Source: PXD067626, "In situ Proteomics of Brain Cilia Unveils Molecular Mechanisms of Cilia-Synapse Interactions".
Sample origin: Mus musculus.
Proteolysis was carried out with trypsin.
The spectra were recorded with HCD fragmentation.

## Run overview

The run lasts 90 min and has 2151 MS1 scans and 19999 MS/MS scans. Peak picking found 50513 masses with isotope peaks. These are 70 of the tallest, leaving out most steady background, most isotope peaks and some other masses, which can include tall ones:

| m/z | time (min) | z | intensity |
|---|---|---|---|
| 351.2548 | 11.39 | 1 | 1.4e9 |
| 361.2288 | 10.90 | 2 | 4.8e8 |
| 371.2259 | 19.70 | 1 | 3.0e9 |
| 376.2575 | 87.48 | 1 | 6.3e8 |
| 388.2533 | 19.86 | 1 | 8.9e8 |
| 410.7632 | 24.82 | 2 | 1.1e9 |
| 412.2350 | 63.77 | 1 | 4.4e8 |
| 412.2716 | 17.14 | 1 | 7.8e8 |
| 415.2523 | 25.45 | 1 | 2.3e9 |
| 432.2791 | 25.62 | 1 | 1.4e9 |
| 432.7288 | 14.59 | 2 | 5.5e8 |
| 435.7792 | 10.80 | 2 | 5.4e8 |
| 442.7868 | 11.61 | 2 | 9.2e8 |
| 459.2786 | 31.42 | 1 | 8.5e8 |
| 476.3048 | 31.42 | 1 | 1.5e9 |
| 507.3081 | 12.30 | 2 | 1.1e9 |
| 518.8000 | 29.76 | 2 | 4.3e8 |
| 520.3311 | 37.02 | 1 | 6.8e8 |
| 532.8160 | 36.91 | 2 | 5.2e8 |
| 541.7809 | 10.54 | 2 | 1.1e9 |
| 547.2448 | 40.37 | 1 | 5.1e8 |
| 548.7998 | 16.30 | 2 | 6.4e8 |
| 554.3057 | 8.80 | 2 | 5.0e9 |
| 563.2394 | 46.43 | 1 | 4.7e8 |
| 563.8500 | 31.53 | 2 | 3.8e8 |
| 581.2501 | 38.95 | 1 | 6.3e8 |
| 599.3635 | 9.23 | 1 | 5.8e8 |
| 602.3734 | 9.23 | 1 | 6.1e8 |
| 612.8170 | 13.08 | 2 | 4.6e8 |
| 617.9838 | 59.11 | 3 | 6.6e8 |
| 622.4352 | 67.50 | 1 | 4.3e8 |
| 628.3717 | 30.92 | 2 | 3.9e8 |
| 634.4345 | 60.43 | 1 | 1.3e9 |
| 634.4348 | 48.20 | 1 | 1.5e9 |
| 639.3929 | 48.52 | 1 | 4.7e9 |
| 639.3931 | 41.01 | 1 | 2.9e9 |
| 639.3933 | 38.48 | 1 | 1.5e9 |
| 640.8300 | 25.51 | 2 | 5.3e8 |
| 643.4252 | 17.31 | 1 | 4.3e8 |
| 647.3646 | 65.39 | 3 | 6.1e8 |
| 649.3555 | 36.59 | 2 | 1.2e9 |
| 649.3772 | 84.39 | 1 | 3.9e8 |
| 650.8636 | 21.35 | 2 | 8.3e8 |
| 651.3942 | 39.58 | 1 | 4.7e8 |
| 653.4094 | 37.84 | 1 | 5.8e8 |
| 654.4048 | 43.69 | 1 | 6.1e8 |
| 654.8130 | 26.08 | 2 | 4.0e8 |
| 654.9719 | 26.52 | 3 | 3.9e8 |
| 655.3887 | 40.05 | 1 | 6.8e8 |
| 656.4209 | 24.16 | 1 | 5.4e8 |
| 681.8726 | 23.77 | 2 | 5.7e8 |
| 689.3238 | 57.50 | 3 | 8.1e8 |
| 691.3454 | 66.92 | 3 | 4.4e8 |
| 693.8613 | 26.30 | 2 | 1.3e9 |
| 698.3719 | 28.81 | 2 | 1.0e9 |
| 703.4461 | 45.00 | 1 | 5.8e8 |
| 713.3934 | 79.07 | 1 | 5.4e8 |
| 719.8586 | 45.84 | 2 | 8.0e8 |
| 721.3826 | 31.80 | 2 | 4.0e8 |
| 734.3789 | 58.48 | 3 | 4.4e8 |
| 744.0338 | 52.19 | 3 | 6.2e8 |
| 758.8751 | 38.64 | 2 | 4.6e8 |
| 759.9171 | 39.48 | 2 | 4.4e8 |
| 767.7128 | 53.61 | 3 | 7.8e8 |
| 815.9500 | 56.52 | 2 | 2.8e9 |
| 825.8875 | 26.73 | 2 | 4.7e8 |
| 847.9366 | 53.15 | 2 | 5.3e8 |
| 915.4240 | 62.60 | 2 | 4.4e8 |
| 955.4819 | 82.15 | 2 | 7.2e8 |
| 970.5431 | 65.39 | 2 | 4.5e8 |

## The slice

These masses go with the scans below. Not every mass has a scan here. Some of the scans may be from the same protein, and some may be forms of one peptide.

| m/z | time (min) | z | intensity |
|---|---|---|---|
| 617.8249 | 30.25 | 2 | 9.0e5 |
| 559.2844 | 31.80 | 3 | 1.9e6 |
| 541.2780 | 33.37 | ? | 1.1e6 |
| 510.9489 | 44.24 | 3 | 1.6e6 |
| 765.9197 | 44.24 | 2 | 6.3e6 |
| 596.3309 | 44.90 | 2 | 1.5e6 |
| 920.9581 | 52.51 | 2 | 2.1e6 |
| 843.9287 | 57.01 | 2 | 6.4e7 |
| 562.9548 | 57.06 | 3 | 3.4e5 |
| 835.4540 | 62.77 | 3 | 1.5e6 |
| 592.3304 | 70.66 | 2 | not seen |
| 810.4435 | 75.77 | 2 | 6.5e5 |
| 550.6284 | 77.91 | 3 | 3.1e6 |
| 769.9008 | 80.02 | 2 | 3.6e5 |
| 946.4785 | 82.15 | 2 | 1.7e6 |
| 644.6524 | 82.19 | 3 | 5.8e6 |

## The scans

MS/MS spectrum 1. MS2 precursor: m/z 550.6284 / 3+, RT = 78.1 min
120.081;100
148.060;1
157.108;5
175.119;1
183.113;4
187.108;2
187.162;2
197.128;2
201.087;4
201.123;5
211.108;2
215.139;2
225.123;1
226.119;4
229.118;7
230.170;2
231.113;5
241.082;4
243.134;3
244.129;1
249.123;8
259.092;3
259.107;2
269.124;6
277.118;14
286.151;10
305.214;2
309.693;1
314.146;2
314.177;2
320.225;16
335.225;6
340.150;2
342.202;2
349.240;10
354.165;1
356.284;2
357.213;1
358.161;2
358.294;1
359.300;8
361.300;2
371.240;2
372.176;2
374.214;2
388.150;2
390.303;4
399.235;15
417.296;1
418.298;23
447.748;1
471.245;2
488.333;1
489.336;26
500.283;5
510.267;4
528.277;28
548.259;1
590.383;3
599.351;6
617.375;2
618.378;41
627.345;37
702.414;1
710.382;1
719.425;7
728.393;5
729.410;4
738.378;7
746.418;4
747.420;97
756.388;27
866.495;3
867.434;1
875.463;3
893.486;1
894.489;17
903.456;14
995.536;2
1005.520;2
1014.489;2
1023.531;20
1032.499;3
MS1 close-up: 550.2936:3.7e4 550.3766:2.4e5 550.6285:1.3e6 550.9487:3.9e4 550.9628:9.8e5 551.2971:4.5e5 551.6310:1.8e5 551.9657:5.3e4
Fragment matches: imm(F) 120.081 | y1-H2O+ 157.108 | y1+ 175.119 | internal LE[-18.0106]-CO 197.128 | internal AE 201.087 | internal EV-CO 201.123 | internal EV-H2O 211.108 | internal EL-CO 215.139 | internal LE[-18.0106] 225.123 | internal EV 229.118 | internal EE-H2O 241.082 | internal EL 243.134 | internal EF-CO 249.123 | internal EE 259.092 | internal EF-H2O 259.107 | y2-NH3+ 269.124 | internal EF 277.118 | y2+ 286.151 | intact tag 305.214 | y5++ 314.177 | internal EVE-H2O 340.150 | internal VEL 342.202 | internal ELE[-18.0106] 354.165 | internal EVE 358.161 | a1+ 390.303 | y3+ 399.235 | b1+ 418.298 | internal EVEL 471.245 | b2+ 489.336 | y4-H2O+ 510.267 | y4+ 528.277 | a3+ 590.383 | b3+ 618.378 | y5+ 627.345 | a4+ 719.425 | b4-H2O+ 729.410 | y6-H2O+ 738.378 | b4+ 747.420 | y6+ 756.388 | a5+ 866.495 | b5+ 894.489 | y7+ 903.456 | a6+ 995.536 | b6-H2O+ 1005.520 | y8-H2O+ 1014.489 | b6+ 1023.531 | y8+ 1032.499
Proposed peptide: [+304.2071]-IAEEFEVELE[-18.0106]R
Confidence: uncertain, 50%
From: Pyruvate carboxylase, mitochondrial (Pc, Q05920), if the peptide is right

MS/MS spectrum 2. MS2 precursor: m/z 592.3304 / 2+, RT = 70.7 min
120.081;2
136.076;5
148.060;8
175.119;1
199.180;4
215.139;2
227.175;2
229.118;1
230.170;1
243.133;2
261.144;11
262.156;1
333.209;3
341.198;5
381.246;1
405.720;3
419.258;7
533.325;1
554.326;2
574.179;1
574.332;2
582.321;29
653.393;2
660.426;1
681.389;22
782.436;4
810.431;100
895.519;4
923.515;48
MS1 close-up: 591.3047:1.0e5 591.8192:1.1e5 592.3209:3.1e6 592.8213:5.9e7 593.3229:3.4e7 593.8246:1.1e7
Fragment matches: imm(Y) 136.076 | y1+ 148.060 | internal LI-CO 199.180 | internal LI 227.175 | internal VE 229.118 | y2-H2O+ 243.133 | y2+ 261.144 | b1+ 419.258 | a2+ 554.326 | b2+ 582.321 | a3+ 653.393 | b3+ 681.389 | a4+ 782.436 | b4+ 810.431 | a5+ 895.519 | b5+ 923.515
Proposed peptide: [+304.2071]-NYVELIE
Confidence: secure, 99%
From: Drebrin-like protein (Dbnl, Q62418)

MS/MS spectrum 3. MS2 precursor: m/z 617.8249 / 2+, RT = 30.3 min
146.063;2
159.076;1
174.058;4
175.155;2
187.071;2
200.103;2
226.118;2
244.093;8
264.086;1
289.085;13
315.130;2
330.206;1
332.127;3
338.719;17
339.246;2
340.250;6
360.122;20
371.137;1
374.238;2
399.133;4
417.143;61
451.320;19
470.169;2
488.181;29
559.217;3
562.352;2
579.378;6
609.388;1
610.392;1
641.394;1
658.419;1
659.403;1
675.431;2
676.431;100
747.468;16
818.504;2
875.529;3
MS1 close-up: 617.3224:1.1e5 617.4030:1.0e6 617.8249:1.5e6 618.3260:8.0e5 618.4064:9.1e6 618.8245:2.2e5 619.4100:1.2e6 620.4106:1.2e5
Fragment matches: a1+ 146.063 | internal DA-CO 159.076 | b1+ 174.058 | internal DA 187.071 | internal AGA 200.103 | internal PQ 226.118 | internal DAG 244.093 | b2+ 289.085 | internal DAGA 315.130 | a3+ 332.127 | b3+ 360.122 | y4++ 374.238 | b4-H2O+ 399.133 | b4+ 417.143 | y1+ 451.320 | b5-H2O+ 470.169 | b5+ 488.181 | b6+ 559.217 | y2-NH3+ 562.352 | y2+ 579.378 | y3-H2O+ 658.419 | y3-NH3+ 659.403 | y3+ 676.431 | y4+ 747.468 | y5+ 818.504 | y6+ 875.529
Proposed peptide: [+42.0106]-MDAGAAPQK[+304.2071]
Confidence: secure, 99%
From: Isoform 4 of 1-phosphatidylinositol 4,5-bisphosphate phosphodiesterase eta-2 (Plch2, A2AP18-4)

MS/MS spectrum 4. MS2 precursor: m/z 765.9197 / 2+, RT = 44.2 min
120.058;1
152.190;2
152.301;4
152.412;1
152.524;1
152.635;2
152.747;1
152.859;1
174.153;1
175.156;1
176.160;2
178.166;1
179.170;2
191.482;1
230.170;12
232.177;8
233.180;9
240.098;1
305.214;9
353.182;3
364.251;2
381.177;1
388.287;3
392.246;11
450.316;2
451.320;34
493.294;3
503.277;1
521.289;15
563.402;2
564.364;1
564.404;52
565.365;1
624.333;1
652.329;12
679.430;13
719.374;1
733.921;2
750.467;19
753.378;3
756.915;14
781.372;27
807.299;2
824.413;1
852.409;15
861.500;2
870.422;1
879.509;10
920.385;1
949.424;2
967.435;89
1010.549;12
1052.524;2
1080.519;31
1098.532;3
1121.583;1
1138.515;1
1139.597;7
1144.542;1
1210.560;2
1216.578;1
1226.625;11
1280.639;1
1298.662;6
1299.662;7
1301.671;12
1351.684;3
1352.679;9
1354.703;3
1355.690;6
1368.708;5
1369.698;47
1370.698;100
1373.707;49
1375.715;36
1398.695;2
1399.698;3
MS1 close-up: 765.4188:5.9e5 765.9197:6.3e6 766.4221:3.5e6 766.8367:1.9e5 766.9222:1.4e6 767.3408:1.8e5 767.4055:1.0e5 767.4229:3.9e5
Fragment matches: intact tag 305.214 | a1+ 364.251 | b1+ 392.246 | y1+ 451.320 | a2+ 493.294 | b2-H2O+ 503.277 | b2+ 521.289 | y2+ 564.404 | a3+ 624.333 | b3+ 652.329 | y3+ 679.430 | y4+ 750.467 | a4+ 753.378 | prec-H2O++ 756.915 | b4+ 781.372 | a5+ 824.413 | b5+ 852.409 | y5-H2O+ 861.500 | y5+ 879.509 | b6-H2O+ 949.424 | b6+ 967.435 | y6+ 1010.549 | a7+ 1052.524 | b7+ 1080.519 | y7-H2O+ 1121.583 | y7+ 1139.597
Proposed peptide: [+304.2071]-SEMEADIK[+304.2071]
Confidence: secure, 99%
From: Protein PALS2 (Pals2, Q9JLB0)

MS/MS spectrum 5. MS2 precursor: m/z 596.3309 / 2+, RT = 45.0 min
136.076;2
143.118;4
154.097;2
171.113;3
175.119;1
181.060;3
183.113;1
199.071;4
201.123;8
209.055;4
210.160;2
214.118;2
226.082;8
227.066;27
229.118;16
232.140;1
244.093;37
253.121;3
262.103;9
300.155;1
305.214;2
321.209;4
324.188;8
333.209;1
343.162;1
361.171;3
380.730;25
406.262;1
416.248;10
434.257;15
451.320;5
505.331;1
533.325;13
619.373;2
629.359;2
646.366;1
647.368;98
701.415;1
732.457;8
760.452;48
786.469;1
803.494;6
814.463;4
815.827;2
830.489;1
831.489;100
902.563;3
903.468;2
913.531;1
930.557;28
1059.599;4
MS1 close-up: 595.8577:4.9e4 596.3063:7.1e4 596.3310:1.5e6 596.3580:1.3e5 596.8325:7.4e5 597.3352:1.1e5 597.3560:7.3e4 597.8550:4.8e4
Fragment matches: internal AV-CO 143.118 | internal AV 171.113 | internal VE-CO 201.123 | internal VN 214.118 | internal VE 229.118 | y2-H2O+ 244.093 | y2+ 262.103 | internal AVE 300.155 | intact tag 305.214 | y3-H2O+ 343.162 | y3+ 361.171 | a1+ 406.262 | b1+ 434.257 | a2+ 505.331 | b2+ 533.325 | a3+ 619.373 | b3-H2O+ 629.359 | b3+ 647.368 | a4+ 732.457 | b4+ 760.452 | a5+ 803.494 | b5-NH3+ 814.463 | b5+ 831.489 | a6+ 902.563 | b6-NH3+ 913.531 | b6+ 930.557 | b7+ 1059.599
Proposed peptide: [+304.2071]-EVNLAVEN
Confidence: secure, 99%
From: 4-trimethylaminobutyraldehyde dehydrogenase (Aldh9a1, Q9JLJ2)

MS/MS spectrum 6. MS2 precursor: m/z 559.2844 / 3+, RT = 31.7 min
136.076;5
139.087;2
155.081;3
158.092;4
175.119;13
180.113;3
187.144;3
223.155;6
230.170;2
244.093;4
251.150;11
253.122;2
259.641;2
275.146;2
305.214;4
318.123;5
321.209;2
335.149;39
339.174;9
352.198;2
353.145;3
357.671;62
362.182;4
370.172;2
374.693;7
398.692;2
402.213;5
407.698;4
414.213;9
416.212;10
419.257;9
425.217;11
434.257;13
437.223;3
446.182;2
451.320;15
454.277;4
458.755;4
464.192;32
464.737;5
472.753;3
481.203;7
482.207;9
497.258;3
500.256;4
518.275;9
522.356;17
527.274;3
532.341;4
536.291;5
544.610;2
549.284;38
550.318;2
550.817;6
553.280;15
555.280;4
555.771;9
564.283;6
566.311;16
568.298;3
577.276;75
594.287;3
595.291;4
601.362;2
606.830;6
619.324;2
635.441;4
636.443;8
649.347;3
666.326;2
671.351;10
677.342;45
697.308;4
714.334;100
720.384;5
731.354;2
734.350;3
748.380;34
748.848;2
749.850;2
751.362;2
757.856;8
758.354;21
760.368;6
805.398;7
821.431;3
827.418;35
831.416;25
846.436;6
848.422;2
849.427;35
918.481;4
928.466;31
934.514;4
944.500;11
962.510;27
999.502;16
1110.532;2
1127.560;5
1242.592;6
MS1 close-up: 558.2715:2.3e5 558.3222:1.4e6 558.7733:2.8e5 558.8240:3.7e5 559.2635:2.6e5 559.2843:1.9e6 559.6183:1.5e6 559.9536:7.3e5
Fragment matches: y1-NH3+ 158.092 | y1+ 175.119 | internal LH-CO 223.155 | internal DQ 244.093 | internal LH 251.150 | intact tag 305.214 | y2-NH3+ 318.123 | y2+ 335.149 | internal TLH 352.198 | y5++ 357.671 | y6++ 414.213 | b1+ 434.257 | y3-H2O+ 446.182 | y3+ 464.192 | y7++ 464.737 | y8++ 500.256 | b2+ 549.284 | prec-H2O+++ 553.280 | y9-H2O++ 555.280 | y9-NH3++ 555.771 | y9++ 564.283 | y4+ 577.276 | b8++ 606.830 | a3+ 649.347 | b9++ 671.351 | b3+ 677.342 | y5-NH3+ 697.308 | y5+ 714.334 | a4+ 720.384 | b4-NH3+ 731.354 | b4+ 748.380 | b10++ 751.362 | a5+ 821.431 | y6+ 827.418 | b5-H2O+ 831.416 | b5+ 849.427 | y7+ 928.466 | a6+ 934.514 | b6-H2O+ 944.500 | b6+ 962.510 | y8+ 999.502 | y9-NH3+ 1110.532 | y9+ 1127.560 | y10+ 1242.592
Proposed peptide: [+304.2071]-EDQATLHLEC[+57.0215]R
Confidence: secure, 99%
From: Ectopic P granules protein 5 homolog (Epg5, Q80TA9)

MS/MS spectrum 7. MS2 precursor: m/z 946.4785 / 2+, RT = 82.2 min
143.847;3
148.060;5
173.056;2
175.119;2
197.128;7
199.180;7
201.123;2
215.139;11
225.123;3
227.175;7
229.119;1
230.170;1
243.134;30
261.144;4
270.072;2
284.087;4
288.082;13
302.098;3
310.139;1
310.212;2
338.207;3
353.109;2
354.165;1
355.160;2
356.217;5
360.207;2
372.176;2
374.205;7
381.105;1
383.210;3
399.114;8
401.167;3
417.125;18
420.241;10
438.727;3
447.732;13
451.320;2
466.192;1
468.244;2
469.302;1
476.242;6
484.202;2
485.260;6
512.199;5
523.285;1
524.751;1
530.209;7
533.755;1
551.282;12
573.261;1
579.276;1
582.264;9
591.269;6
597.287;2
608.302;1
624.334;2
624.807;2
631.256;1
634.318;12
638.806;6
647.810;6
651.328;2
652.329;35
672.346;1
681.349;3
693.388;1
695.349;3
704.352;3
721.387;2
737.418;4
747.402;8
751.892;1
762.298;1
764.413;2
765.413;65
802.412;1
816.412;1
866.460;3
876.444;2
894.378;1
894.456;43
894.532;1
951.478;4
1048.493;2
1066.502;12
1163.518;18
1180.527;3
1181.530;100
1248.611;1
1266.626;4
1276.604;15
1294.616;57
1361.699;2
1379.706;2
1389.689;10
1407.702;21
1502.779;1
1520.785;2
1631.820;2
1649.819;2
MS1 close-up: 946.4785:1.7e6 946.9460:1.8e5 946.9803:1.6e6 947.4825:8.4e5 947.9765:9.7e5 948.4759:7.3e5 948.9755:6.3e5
Fragment matches: y1+ 148.060 | internal GD 173.056 | internal LE[-18.0106]-CO 197.128 | internal LI-CO 199.180 | internal DL-CO 201.123 | internal TL 215.139 | internal LE[-18.0106] 225.123 | internal LI 227.175 | internal DL 229.119 | y2-H2O+ 243.134 | y2+ 261.144 | internal EGD-H2O 284.087 | internal GDD 288.082 | internal EGD 302.098 | internal ILE[-18.0106] 338.207 | y3-H2O+ 354.165 | y3+ 372.176 | internal GDDL 401.167 | internal EGDD 417.125 | b1+ 420.241 | y4+ 485.260 | a2+ 523.285 | b2+ 551.282 | a3+ 624.334 | b3-H2O+ 634.318 | b3+ 652.329 | a4+ 737.418 | b4-H2O+ 747.402 | b4+ 765.413 | a5+ 866.460 | b5-H2O+ 876.444 | b5+ 894.456 | b6+ 951.478 | b7-H2O+ 1048.493 | b7+ 1066.502 | b8-H2O+ 1163.518 | b8+ 1181.530 | a9+ 1266.626 | b9-H2O+ 1276.604 | b9+ 1294.616 | a10+ 1379.706 | b10-H2O+ 1389.689 | b10+ 1407.702 | b11-H2O+ 1502.779 | b11+ 1520.785 | b12+ 1631.820
Proposed peptide: [+304.2071]-DMTLEGDDLILE[-18.0106]IE
Confidence: uncertain, 55%
Also possible: [+304.2071]-DMTLEGDDLILEIE[-18.0106], outside chance, 25%
The doubt is over which residue is modified.
From: Pyruvate carboxylase, mitochondrial (Pc, Q05920), if the peptide is right

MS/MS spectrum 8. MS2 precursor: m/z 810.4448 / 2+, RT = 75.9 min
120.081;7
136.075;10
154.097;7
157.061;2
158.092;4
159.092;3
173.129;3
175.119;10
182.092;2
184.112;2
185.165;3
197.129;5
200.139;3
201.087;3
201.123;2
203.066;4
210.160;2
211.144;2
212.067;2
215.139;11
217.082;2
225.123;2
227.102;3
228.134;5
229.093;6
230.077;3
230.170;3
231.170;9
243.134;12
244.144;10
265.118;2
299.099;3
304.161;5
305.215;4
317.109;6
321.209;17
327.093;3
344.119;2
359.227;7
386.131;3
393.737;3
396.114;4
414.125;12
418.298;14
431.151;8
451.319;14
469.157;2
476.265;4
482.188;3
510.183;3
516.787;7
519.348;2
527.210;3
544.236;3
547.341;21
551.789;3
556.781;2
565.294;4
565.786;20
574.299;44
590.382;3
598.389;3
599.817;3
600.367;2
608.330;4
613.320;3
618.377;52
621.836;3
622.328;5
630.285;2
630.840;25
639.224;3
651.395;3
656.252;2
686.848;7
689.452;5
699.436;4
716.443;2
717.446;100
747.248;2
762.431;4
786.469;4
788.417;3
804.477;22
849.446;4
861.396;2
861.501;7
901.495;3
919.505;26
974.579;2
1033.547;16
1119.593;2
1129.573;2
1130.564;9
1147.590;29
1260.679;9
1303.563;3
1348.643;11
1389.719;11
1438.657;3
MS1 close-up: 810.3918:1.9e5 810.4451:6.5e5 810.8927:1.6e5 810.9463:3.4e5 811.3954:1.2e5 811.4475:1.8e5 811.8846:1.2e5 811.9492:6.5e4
Fragment matches: internal NL-CO 200.139 | internal EA 201.087 | internal SD 203.066 | internal LE-CO 215.139 | internal LE-H2O 225.123 | internal NL 228.134 | internal NN 229.093 | internal DN 230.077 | y2+ 231.170 | internal LE 243.134 | internal SDN-H2O 299.099 | intact tag 305.215 | internal SDN 317.109 | internal DNN 344.119 | b1+ 418.298 | internal SDNN 431.151 | a2+ 519.348 | b2+ 547.341 | a3+ 590.382 | b3-H2O+ 600.367 | b3+ 618.377 | a4+ 689.452 | b4-H2O+ 699.436 | b4+ 717.446 | b5-H2O+ 786.469 | b5+ 804.477 | b6-H2O+ 901.495 | b6+ 919.505 | b7+ 1033.547 | a8+ 1119.593 | b8-H2O+ 1129.573 | b8-NH3+ 1130.564 | b8+ 1147.590 | b9+ 1260.679 | b10+ 1389.719
Proposed peptide: [+304.2071]-LEAVSDNNLELV
Confidence: secure, 99%
From: Protein PALS2 (Pals2, Q9JLB0)

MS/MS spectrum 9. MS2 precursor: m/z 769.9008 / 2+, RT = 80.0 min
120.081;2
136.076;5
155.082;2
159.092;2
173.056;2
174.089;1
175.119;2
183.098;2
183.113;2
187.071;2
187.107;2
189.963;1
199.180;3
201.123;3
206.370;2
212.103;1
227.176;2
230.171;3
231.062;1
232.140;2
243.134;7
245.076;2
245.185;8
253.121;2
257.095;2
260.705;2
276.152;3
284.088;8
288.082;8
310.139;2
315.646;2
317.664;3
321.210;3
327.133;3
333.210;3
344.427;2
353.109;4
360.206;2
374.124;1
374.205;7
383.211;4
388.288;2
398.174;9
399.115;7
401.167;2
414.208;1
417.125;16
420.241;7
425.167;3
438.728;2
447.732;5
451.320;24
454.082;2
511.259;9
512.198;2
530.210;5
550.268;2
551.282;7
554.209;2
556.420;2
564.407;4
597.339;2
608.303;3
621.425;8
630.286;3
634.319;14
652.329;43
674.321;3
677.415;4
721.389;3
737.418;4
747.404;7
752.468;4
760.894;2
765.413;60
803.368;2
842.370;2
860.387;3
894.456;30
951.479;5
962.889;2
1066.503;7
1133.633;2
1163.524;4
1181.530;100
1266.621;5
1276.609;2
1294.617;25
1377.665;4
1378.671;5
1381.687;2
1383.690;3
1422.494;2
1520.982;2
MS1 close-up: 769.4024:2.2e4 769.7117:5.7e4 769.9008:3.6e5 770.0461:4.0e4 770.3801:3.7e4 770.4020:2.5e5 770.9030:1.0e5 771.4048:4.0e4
Fragment matches: internal GD 173.056 | internal EG 187.071 | y2-H2O+ 227.176 | internal DD 231.062 | internal LE 243.134 | y2+ 245.185 | internal GDD 288.082 | internal GDDL 401.167 | internal EGDD 417.125 | b1+ 420.241 | b2+ 551.282 | b3-H2O+ 634.319 | b3+ 652.329 | a4+ 737.418 | b4-H2O+ 747.404 | prec-H2O++ 760.894 | b4+ 765.413 | b5+ 894.456 | b6+ 951.479 | b7+ 1066.503 | b8-H2O+ 1163.524 | b8+ 1181.530 | a9+ 1266.621 | b9-H2O+ 1276.609 | b9+ 1294.617
Proposed peptide: [+304.2071]-DMTLEGDDLIL
Confidence: secure, 99%
From: Pyruvate carboxylase, mitochondrial (Pc, Q05920)

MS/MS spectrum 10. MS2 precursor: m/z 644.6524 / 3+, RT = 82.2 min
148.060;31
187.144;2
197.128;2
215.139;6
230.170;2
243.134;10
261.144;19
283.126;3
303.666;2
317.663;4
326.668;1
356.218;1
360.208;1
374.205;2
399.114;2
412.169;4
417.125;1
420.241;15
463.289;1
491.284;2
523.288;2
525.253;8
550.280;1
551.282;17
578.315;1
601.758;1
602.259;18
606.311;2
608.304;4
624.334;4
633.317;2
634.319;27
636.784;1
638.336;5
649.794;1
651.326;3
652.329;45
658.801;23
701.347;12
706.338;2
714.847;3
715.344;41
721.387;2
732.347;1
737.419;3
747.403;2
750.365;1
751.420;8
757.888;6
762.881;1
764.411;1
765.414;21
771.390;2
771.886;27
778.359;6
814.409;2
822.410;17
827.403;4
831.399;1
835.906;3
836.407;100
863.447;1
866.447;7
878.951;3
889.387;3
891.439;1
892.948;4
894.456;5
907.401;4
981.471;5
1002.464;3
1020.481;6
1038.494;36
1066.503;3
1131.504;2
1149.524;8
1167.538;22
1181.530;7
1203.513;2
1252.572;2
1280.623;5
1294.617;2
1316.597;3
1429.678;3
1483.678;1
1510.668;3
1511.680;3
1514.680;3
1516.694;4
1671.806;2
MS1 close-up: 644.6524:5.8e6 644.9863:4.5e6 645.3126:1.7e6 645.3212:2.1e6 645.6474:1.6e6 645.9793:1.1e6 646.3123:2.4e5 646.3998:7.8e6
Fragment matches: -
Proposed peptide: unknown

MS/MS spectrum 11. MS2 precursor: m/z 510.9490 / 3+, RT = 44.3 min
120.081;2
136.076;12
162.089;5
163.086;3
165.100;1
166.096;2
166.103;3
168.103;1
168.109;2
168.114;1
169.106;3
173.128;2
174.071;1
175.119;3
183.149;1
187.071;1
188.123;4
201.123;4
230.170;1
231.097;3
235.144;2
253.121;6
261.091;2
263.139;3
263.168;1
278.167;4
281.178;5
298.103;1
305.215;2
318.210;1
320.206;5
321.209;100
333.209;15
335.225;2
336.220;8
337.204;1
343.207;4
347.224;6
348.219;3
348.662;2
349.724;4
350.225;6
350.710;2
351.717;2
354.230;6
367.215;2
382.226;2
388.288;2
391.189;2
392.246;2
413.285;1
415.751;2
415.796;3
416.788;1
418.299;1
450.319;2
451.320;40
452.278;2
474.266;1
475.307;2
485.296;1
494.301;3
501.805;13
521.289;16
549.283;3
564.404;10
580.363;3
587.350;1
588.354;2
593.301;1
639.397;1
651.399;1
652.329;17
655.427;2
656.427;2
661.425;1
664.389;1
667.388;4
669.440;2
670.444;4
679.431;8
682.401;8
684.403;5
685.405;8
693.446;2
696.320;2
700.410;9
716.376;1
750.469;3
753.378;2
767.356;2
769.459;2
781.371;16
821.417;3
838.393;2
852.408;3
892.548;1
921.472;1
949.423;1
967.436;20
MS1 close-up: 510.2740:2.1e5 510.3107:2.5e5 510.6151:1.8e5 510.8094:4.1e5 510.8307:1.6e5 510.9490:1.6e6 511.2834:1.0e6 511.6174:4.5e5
Same neutral mass as scan 4, at another charge and at about the same time. The peaks in common include scan 4's b3+, b4+, b5+, b6+, y1+, y2+, y3+ and y4+.
Fragment matches: intact tag 305.215 | b1+ 392.246 | y1+ 451.320 | b2+ 521.289 | y2+ 564.404 | b3+ 652.329 | y3-H2O+ 661.425 | y3+ 679.431 | y4+ 750.469 | a4+ 753.378 | b4+ 781.371 | b5+ 852.408 | b6-H2O+ 949.423 | b6+ 967.436
Proposed peptide: [+304.2071]-SEMEADIK[+304.2071]
Confidence: secure, 99%
From: Protein PALS2 (Pals2, Q9JLB0)

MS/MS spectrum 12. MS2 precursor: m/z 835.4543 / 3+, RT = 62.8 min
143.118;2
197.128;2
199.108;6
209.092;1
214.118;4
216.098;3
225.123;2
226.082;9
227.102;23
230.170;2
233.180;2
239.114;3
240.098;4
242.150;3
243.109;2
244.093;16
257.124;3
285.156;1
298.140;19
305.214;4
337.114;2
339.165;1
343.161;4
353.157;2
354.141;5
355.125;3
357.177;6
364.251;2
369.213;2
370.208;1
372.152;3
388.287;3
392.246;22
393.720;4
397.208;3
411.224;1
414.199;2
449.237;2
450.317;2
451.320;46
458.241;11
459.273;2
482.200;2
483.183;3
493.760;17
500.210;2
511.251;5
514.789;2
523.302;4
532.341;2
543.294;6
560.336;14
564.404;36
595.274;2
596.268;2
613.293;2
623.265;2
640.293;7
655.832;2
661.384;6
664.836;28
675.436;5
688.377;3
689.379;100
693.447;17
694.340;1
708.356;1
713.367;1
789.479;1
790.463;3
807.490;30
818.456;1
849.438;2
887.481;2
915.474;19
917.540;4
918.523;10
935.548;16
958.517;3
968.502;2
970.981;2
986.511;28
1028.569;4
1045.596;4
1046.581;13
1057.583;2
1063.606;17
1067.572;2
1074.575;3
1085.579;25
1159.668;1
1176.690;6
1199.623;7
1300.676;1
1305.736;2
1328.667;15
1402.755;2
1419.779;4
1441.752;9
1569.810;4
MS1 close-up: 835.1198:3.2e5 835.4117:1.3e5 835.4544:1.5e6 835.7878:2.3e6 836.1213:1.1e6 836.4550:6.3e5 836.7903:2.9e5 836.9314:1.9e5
Fragment matches: internal EP-CO 199.108 | internal EP-H2O 209.092 | internal VN 214.118 | internal NE-CO 216.098 | internal NE-H2O 226.082 | internal EP 227.102 | internal IQ 242.150 | internal QN 243.109 | internal NE 244.093 | internal QQ 257.124 | internal AVN 285.156 | internal PAE 298.140 | intact tag 305.214 | internal NEI-H2O 339.165 | internal VNE 343.161 | internal QNE-H2O 354.141 | internal NEI 357.177 | a1+ 364.251 | internal IQQ 370.208 | internal QNE 372.152 | b1+ 392.246 | internal PEAV 397.208 | internal EAVN 414.199 | y1+ 451.320 | y5-H2O++ 459.273 | internal QQNE 500.210 | internal PEAVN 511.251 | y6-H2O++ 523.302 | a3+ 532.341 | b3+ 560.336 | y2+ 564.404 | internal PAEPEA 595.274 | internal PEAVNE 640.293 | a4+ 661.384 | y3-H2O+ 675.436 | b4+ 689.379 | y3+ 693.447 | y4-H2O+ 789.479 | y4-NH3+ 790.463 | y4+ 807.490 | a6+ 887.481 | b6+ 915.474 | y5-H2O+ 917.540 | y5-NH3+ 918.523 | y5+ 935.548 | a7+ 958.517 | b7-H2O+ 968.502 | b7+ 986.511 | y6-H2O+ 1045.596 | y6-NH3+ 1046.581 | a8+ 1057.583 | y6+ 1063.606 | b8-H2O+ 1067.572 | b8+ 1085.579 | y7-NH3+ 1159.668 | y7+ 1176.690 | b9+ 1199.623 | a10+ 1300.676 | y8+ 1305.736 | b10+ 1328.667 | y9-NH3+ 1402.755 | y9+ 1419.779 | b11+ 1441.752 | b12+ 1569.810
Proposed peptide: [+304.2071]-SPAEPEAVNEIQQNELK[+304.2071]
Confidence: secure, 99%
From: Phosphatidylinositide phosphatase SAC2 (Inpp5f, Q8CDA1)

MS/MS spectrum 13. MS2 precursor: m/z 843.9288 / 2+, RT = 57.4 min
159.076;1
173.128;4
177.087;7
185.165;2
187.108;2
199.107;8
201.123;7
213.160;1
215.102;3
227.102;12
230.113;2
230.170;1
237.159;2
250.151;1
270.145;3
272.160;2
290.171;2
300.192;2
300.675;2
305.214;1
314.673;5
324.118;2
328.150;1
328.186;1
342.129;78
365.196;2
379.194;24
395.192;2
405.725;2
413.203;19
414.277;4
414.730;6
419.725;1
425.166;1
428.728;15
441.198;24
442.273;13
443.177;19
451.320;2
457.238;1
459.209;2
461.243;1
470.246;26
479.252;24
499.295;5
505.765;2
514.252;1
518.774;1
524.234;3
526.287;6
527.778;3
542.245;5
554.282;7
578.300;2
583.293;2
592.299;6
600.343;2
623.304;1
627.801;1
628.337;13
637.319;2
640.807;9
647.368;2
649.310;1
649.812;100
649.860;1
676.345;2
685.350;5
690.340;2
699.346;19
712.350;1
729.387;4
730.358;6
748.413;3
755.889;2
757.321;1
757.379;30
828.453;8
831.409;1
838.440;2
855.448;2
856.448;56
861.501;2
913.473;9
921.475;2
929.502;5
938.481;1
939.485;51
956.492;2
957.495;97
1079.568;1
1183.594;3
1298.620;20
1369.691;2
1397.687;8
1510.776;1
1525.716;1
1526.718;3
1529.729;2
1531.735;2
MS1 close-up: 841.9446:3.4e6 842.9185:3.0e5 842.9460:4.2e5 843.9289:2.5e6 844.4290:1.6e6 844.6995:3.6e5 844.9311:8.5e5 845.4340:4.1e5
Fragment matches: y2-H2O+ 159.076 | internal VT-CO 173.128 | y2+ 177.087 | internal VL-CO 185.165 | internal DV-CO 187.108 | internal TP 199.107 | internal VT 201.123 | internal VL 213.160 | internal DV 215.102 | internal PE 227.102 | y3-H2O+ 272.160 | y3+ 290.171 | internal VLS 300.192 | intact tag 305.214 | internal PED-H2O 324.118 | internal TPE 328.150 | internal DVL 328.186 | internal PED 342.129 | a1+ 414.277 | internal PEDV 441.198 | b1+ 442.273 | internal TPED 443.177 | internal EEVT 459.209 | b6-H2O++ 470.246 | b6++ 479.252 | b2+ 499.295 | b7-H2O++ 518.774 | b7++ 527.778 | internal PEDVL 554.282 | b8-H2O++ 583.293 | b8++ 592.299 | a3+ 600.343 | b3+ 628.337 | b9-H2O++ 640.807 | b9++ 649.812 | b10-H2O++ 690.340 | b10++ 699.346 | y7-H2O+ 712.350 | a4+ 729.387 | y7+ 730.358 | b11++ 755.889 | b4+ 757.379 | a5+ 828.453 | y8+ 831.409 | b5-H2O+ 838.440 | b5+ 856.448 | a6+ 929.502 | b6-H2O+ 939.485 | b6+ 957.495 | b8+ 1183.594 | b9+ 1298.620 | a10+ 1369.691 | b10+ 1397.687 | b11+ 1510.776
Proposed peptide: [+304.2071]-HGEEVTPEDVLSA
Confidence: secure, 99%
From: Pyruvate carboxylase, mitochondrial (Pc, Q05920)

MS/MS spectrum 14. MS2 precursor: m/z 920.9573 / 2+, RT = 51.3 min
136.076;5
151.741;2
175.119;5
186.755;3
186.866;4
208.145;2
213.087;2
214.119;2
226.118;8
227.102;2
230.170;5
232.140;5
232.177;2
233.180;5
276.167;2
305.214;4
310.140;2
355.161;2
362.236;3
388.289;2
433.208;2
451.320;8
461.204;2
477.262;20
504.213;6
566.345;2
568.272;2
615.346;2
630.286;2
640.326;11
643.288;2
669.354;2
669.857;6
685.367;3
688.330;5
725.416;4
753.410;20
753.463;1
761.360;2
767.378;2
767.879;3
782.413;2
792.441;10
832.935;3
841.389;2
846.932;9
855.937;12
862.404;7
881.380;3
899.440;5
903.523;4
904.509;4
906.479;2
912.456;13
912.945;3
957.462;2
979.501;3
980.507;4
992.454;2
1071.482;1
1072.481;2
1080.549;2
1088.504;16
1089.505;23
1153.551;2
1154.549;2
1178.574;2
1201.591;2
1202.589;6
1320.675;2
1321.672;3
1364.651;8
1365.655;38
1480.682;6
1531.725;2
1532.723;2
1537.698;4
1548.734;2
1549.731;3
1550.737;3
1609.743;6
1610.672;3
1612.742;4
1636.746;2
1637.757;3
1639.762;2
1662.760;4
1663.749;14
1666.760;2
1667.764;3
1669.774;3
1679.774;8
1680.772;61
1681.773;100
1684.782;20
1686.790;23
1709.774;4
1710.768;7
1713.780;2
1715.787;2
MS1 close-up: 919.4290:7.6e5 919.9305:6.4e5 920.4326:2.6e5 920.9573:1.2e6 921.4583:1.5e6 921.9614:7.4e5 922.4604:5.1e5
Fragment matches: imm(Y) 136.076 | intact tag 305.214 | b1+ 362.236 | b2+ 477.262 | y4+ 504.213 | b3+ 640.326 | y5-NH3+ 643.288 | b9++ 669.354 | a4+ 725.416 | b4+ 753.410 | y6+ 761.360 | y7+ 862.404 | b6+ 979.501 | y9-NH3+ 1071.482 | b7+ 1080.549 | y9+ 1088.504 | y10+ 1201.591 | b9-NH3+ 1320.675 | y11+ 1364.651
Proposed peptide: [+304.2071]-GDYLPETTRPQEM
Confidence: secure, 99%
From: Ectopic P granules protein 5 homolog (Epg5, Q80TA9)

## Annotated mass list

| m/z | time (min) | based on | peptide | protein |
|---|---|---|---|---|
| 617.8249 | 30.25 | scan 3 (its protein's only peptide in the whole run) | [+42.0106]-MDAGAAPQK[+304.2071] | Plch2 (rests on one peptide) |
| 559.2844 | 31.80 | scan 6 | [+304.2071]-EDQATLHLEC[+57.0215]R | Epg5 |
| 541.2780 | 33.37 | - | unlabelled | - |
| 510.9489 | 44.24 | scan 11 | [+304.2071]-SEMEADIK[+304.2071] | Pals2 |
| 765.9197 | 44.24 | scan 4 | [+304.2071]-SEMEADIK[+304.2071] | Pals2 |
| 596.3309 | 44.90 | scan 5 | [+304.2071]-EVNLAVEN | Aldh9a1 |
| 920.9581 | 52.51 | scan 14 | [+304.2071]-GDYLPETTRPQEM | Epg5 |
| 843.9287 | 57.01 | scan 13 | [+304.2071]-HGEEVTPEDVLSA | Pc |
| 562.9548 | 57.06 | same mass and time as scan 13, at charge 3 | [+304.2071]-HGEEVTPEDVLSA | Pc |
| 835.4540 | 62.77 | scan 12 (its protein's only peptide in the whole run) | [+304.2071]-SPAEPEAVNEIQQNELK[+304.2071] | Inpp5f (rests on one peptide) |
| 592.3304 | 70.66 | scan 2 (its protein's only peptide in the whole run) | [+304.2071]-NYVELIE | Dbnl (rests on one peptide) |
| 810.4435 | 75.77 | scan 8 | [+304.2071]-LEAVSDNNLELV | Pals2 |
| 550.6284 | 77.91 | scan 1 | [+304.2071]-IAEEFEVELE[-18.0106]R (only a guess) | Pc, if the peptide is right |
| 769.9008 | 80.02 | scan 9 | [+304.2071]-DMTLEGDDLIL | Pc |
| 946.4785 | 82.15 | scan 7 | [+304.2071]-DMTLEGDDLILE[-18.0106]IE (uncertain) | Pc, if the peptide is right |
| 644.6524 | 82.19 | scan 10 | unlabelled | - |

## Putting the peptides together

- Scans 4, 8 and 11: 2 peptides of Protein PALS2 (Pals2, Q9JLB0). These scans cover residues 49-60 and 406-413 of its 553 residues.
- Scans 6 and 14: 2 peptides of Ectopic P granules protein 5 homolog (Epg5, Q80TA9). These scans cover residues 593-605 and 1570-1580 of its 2572 residues.
- Scans 9 and 13: 2 peptides of Pyruvate carboxylase, mitochondrial (Pc, Q05920). These scans cover residues 998-1010 and 1165-1175 of its 1178 residues. Scans 1 and 7 may belong here too.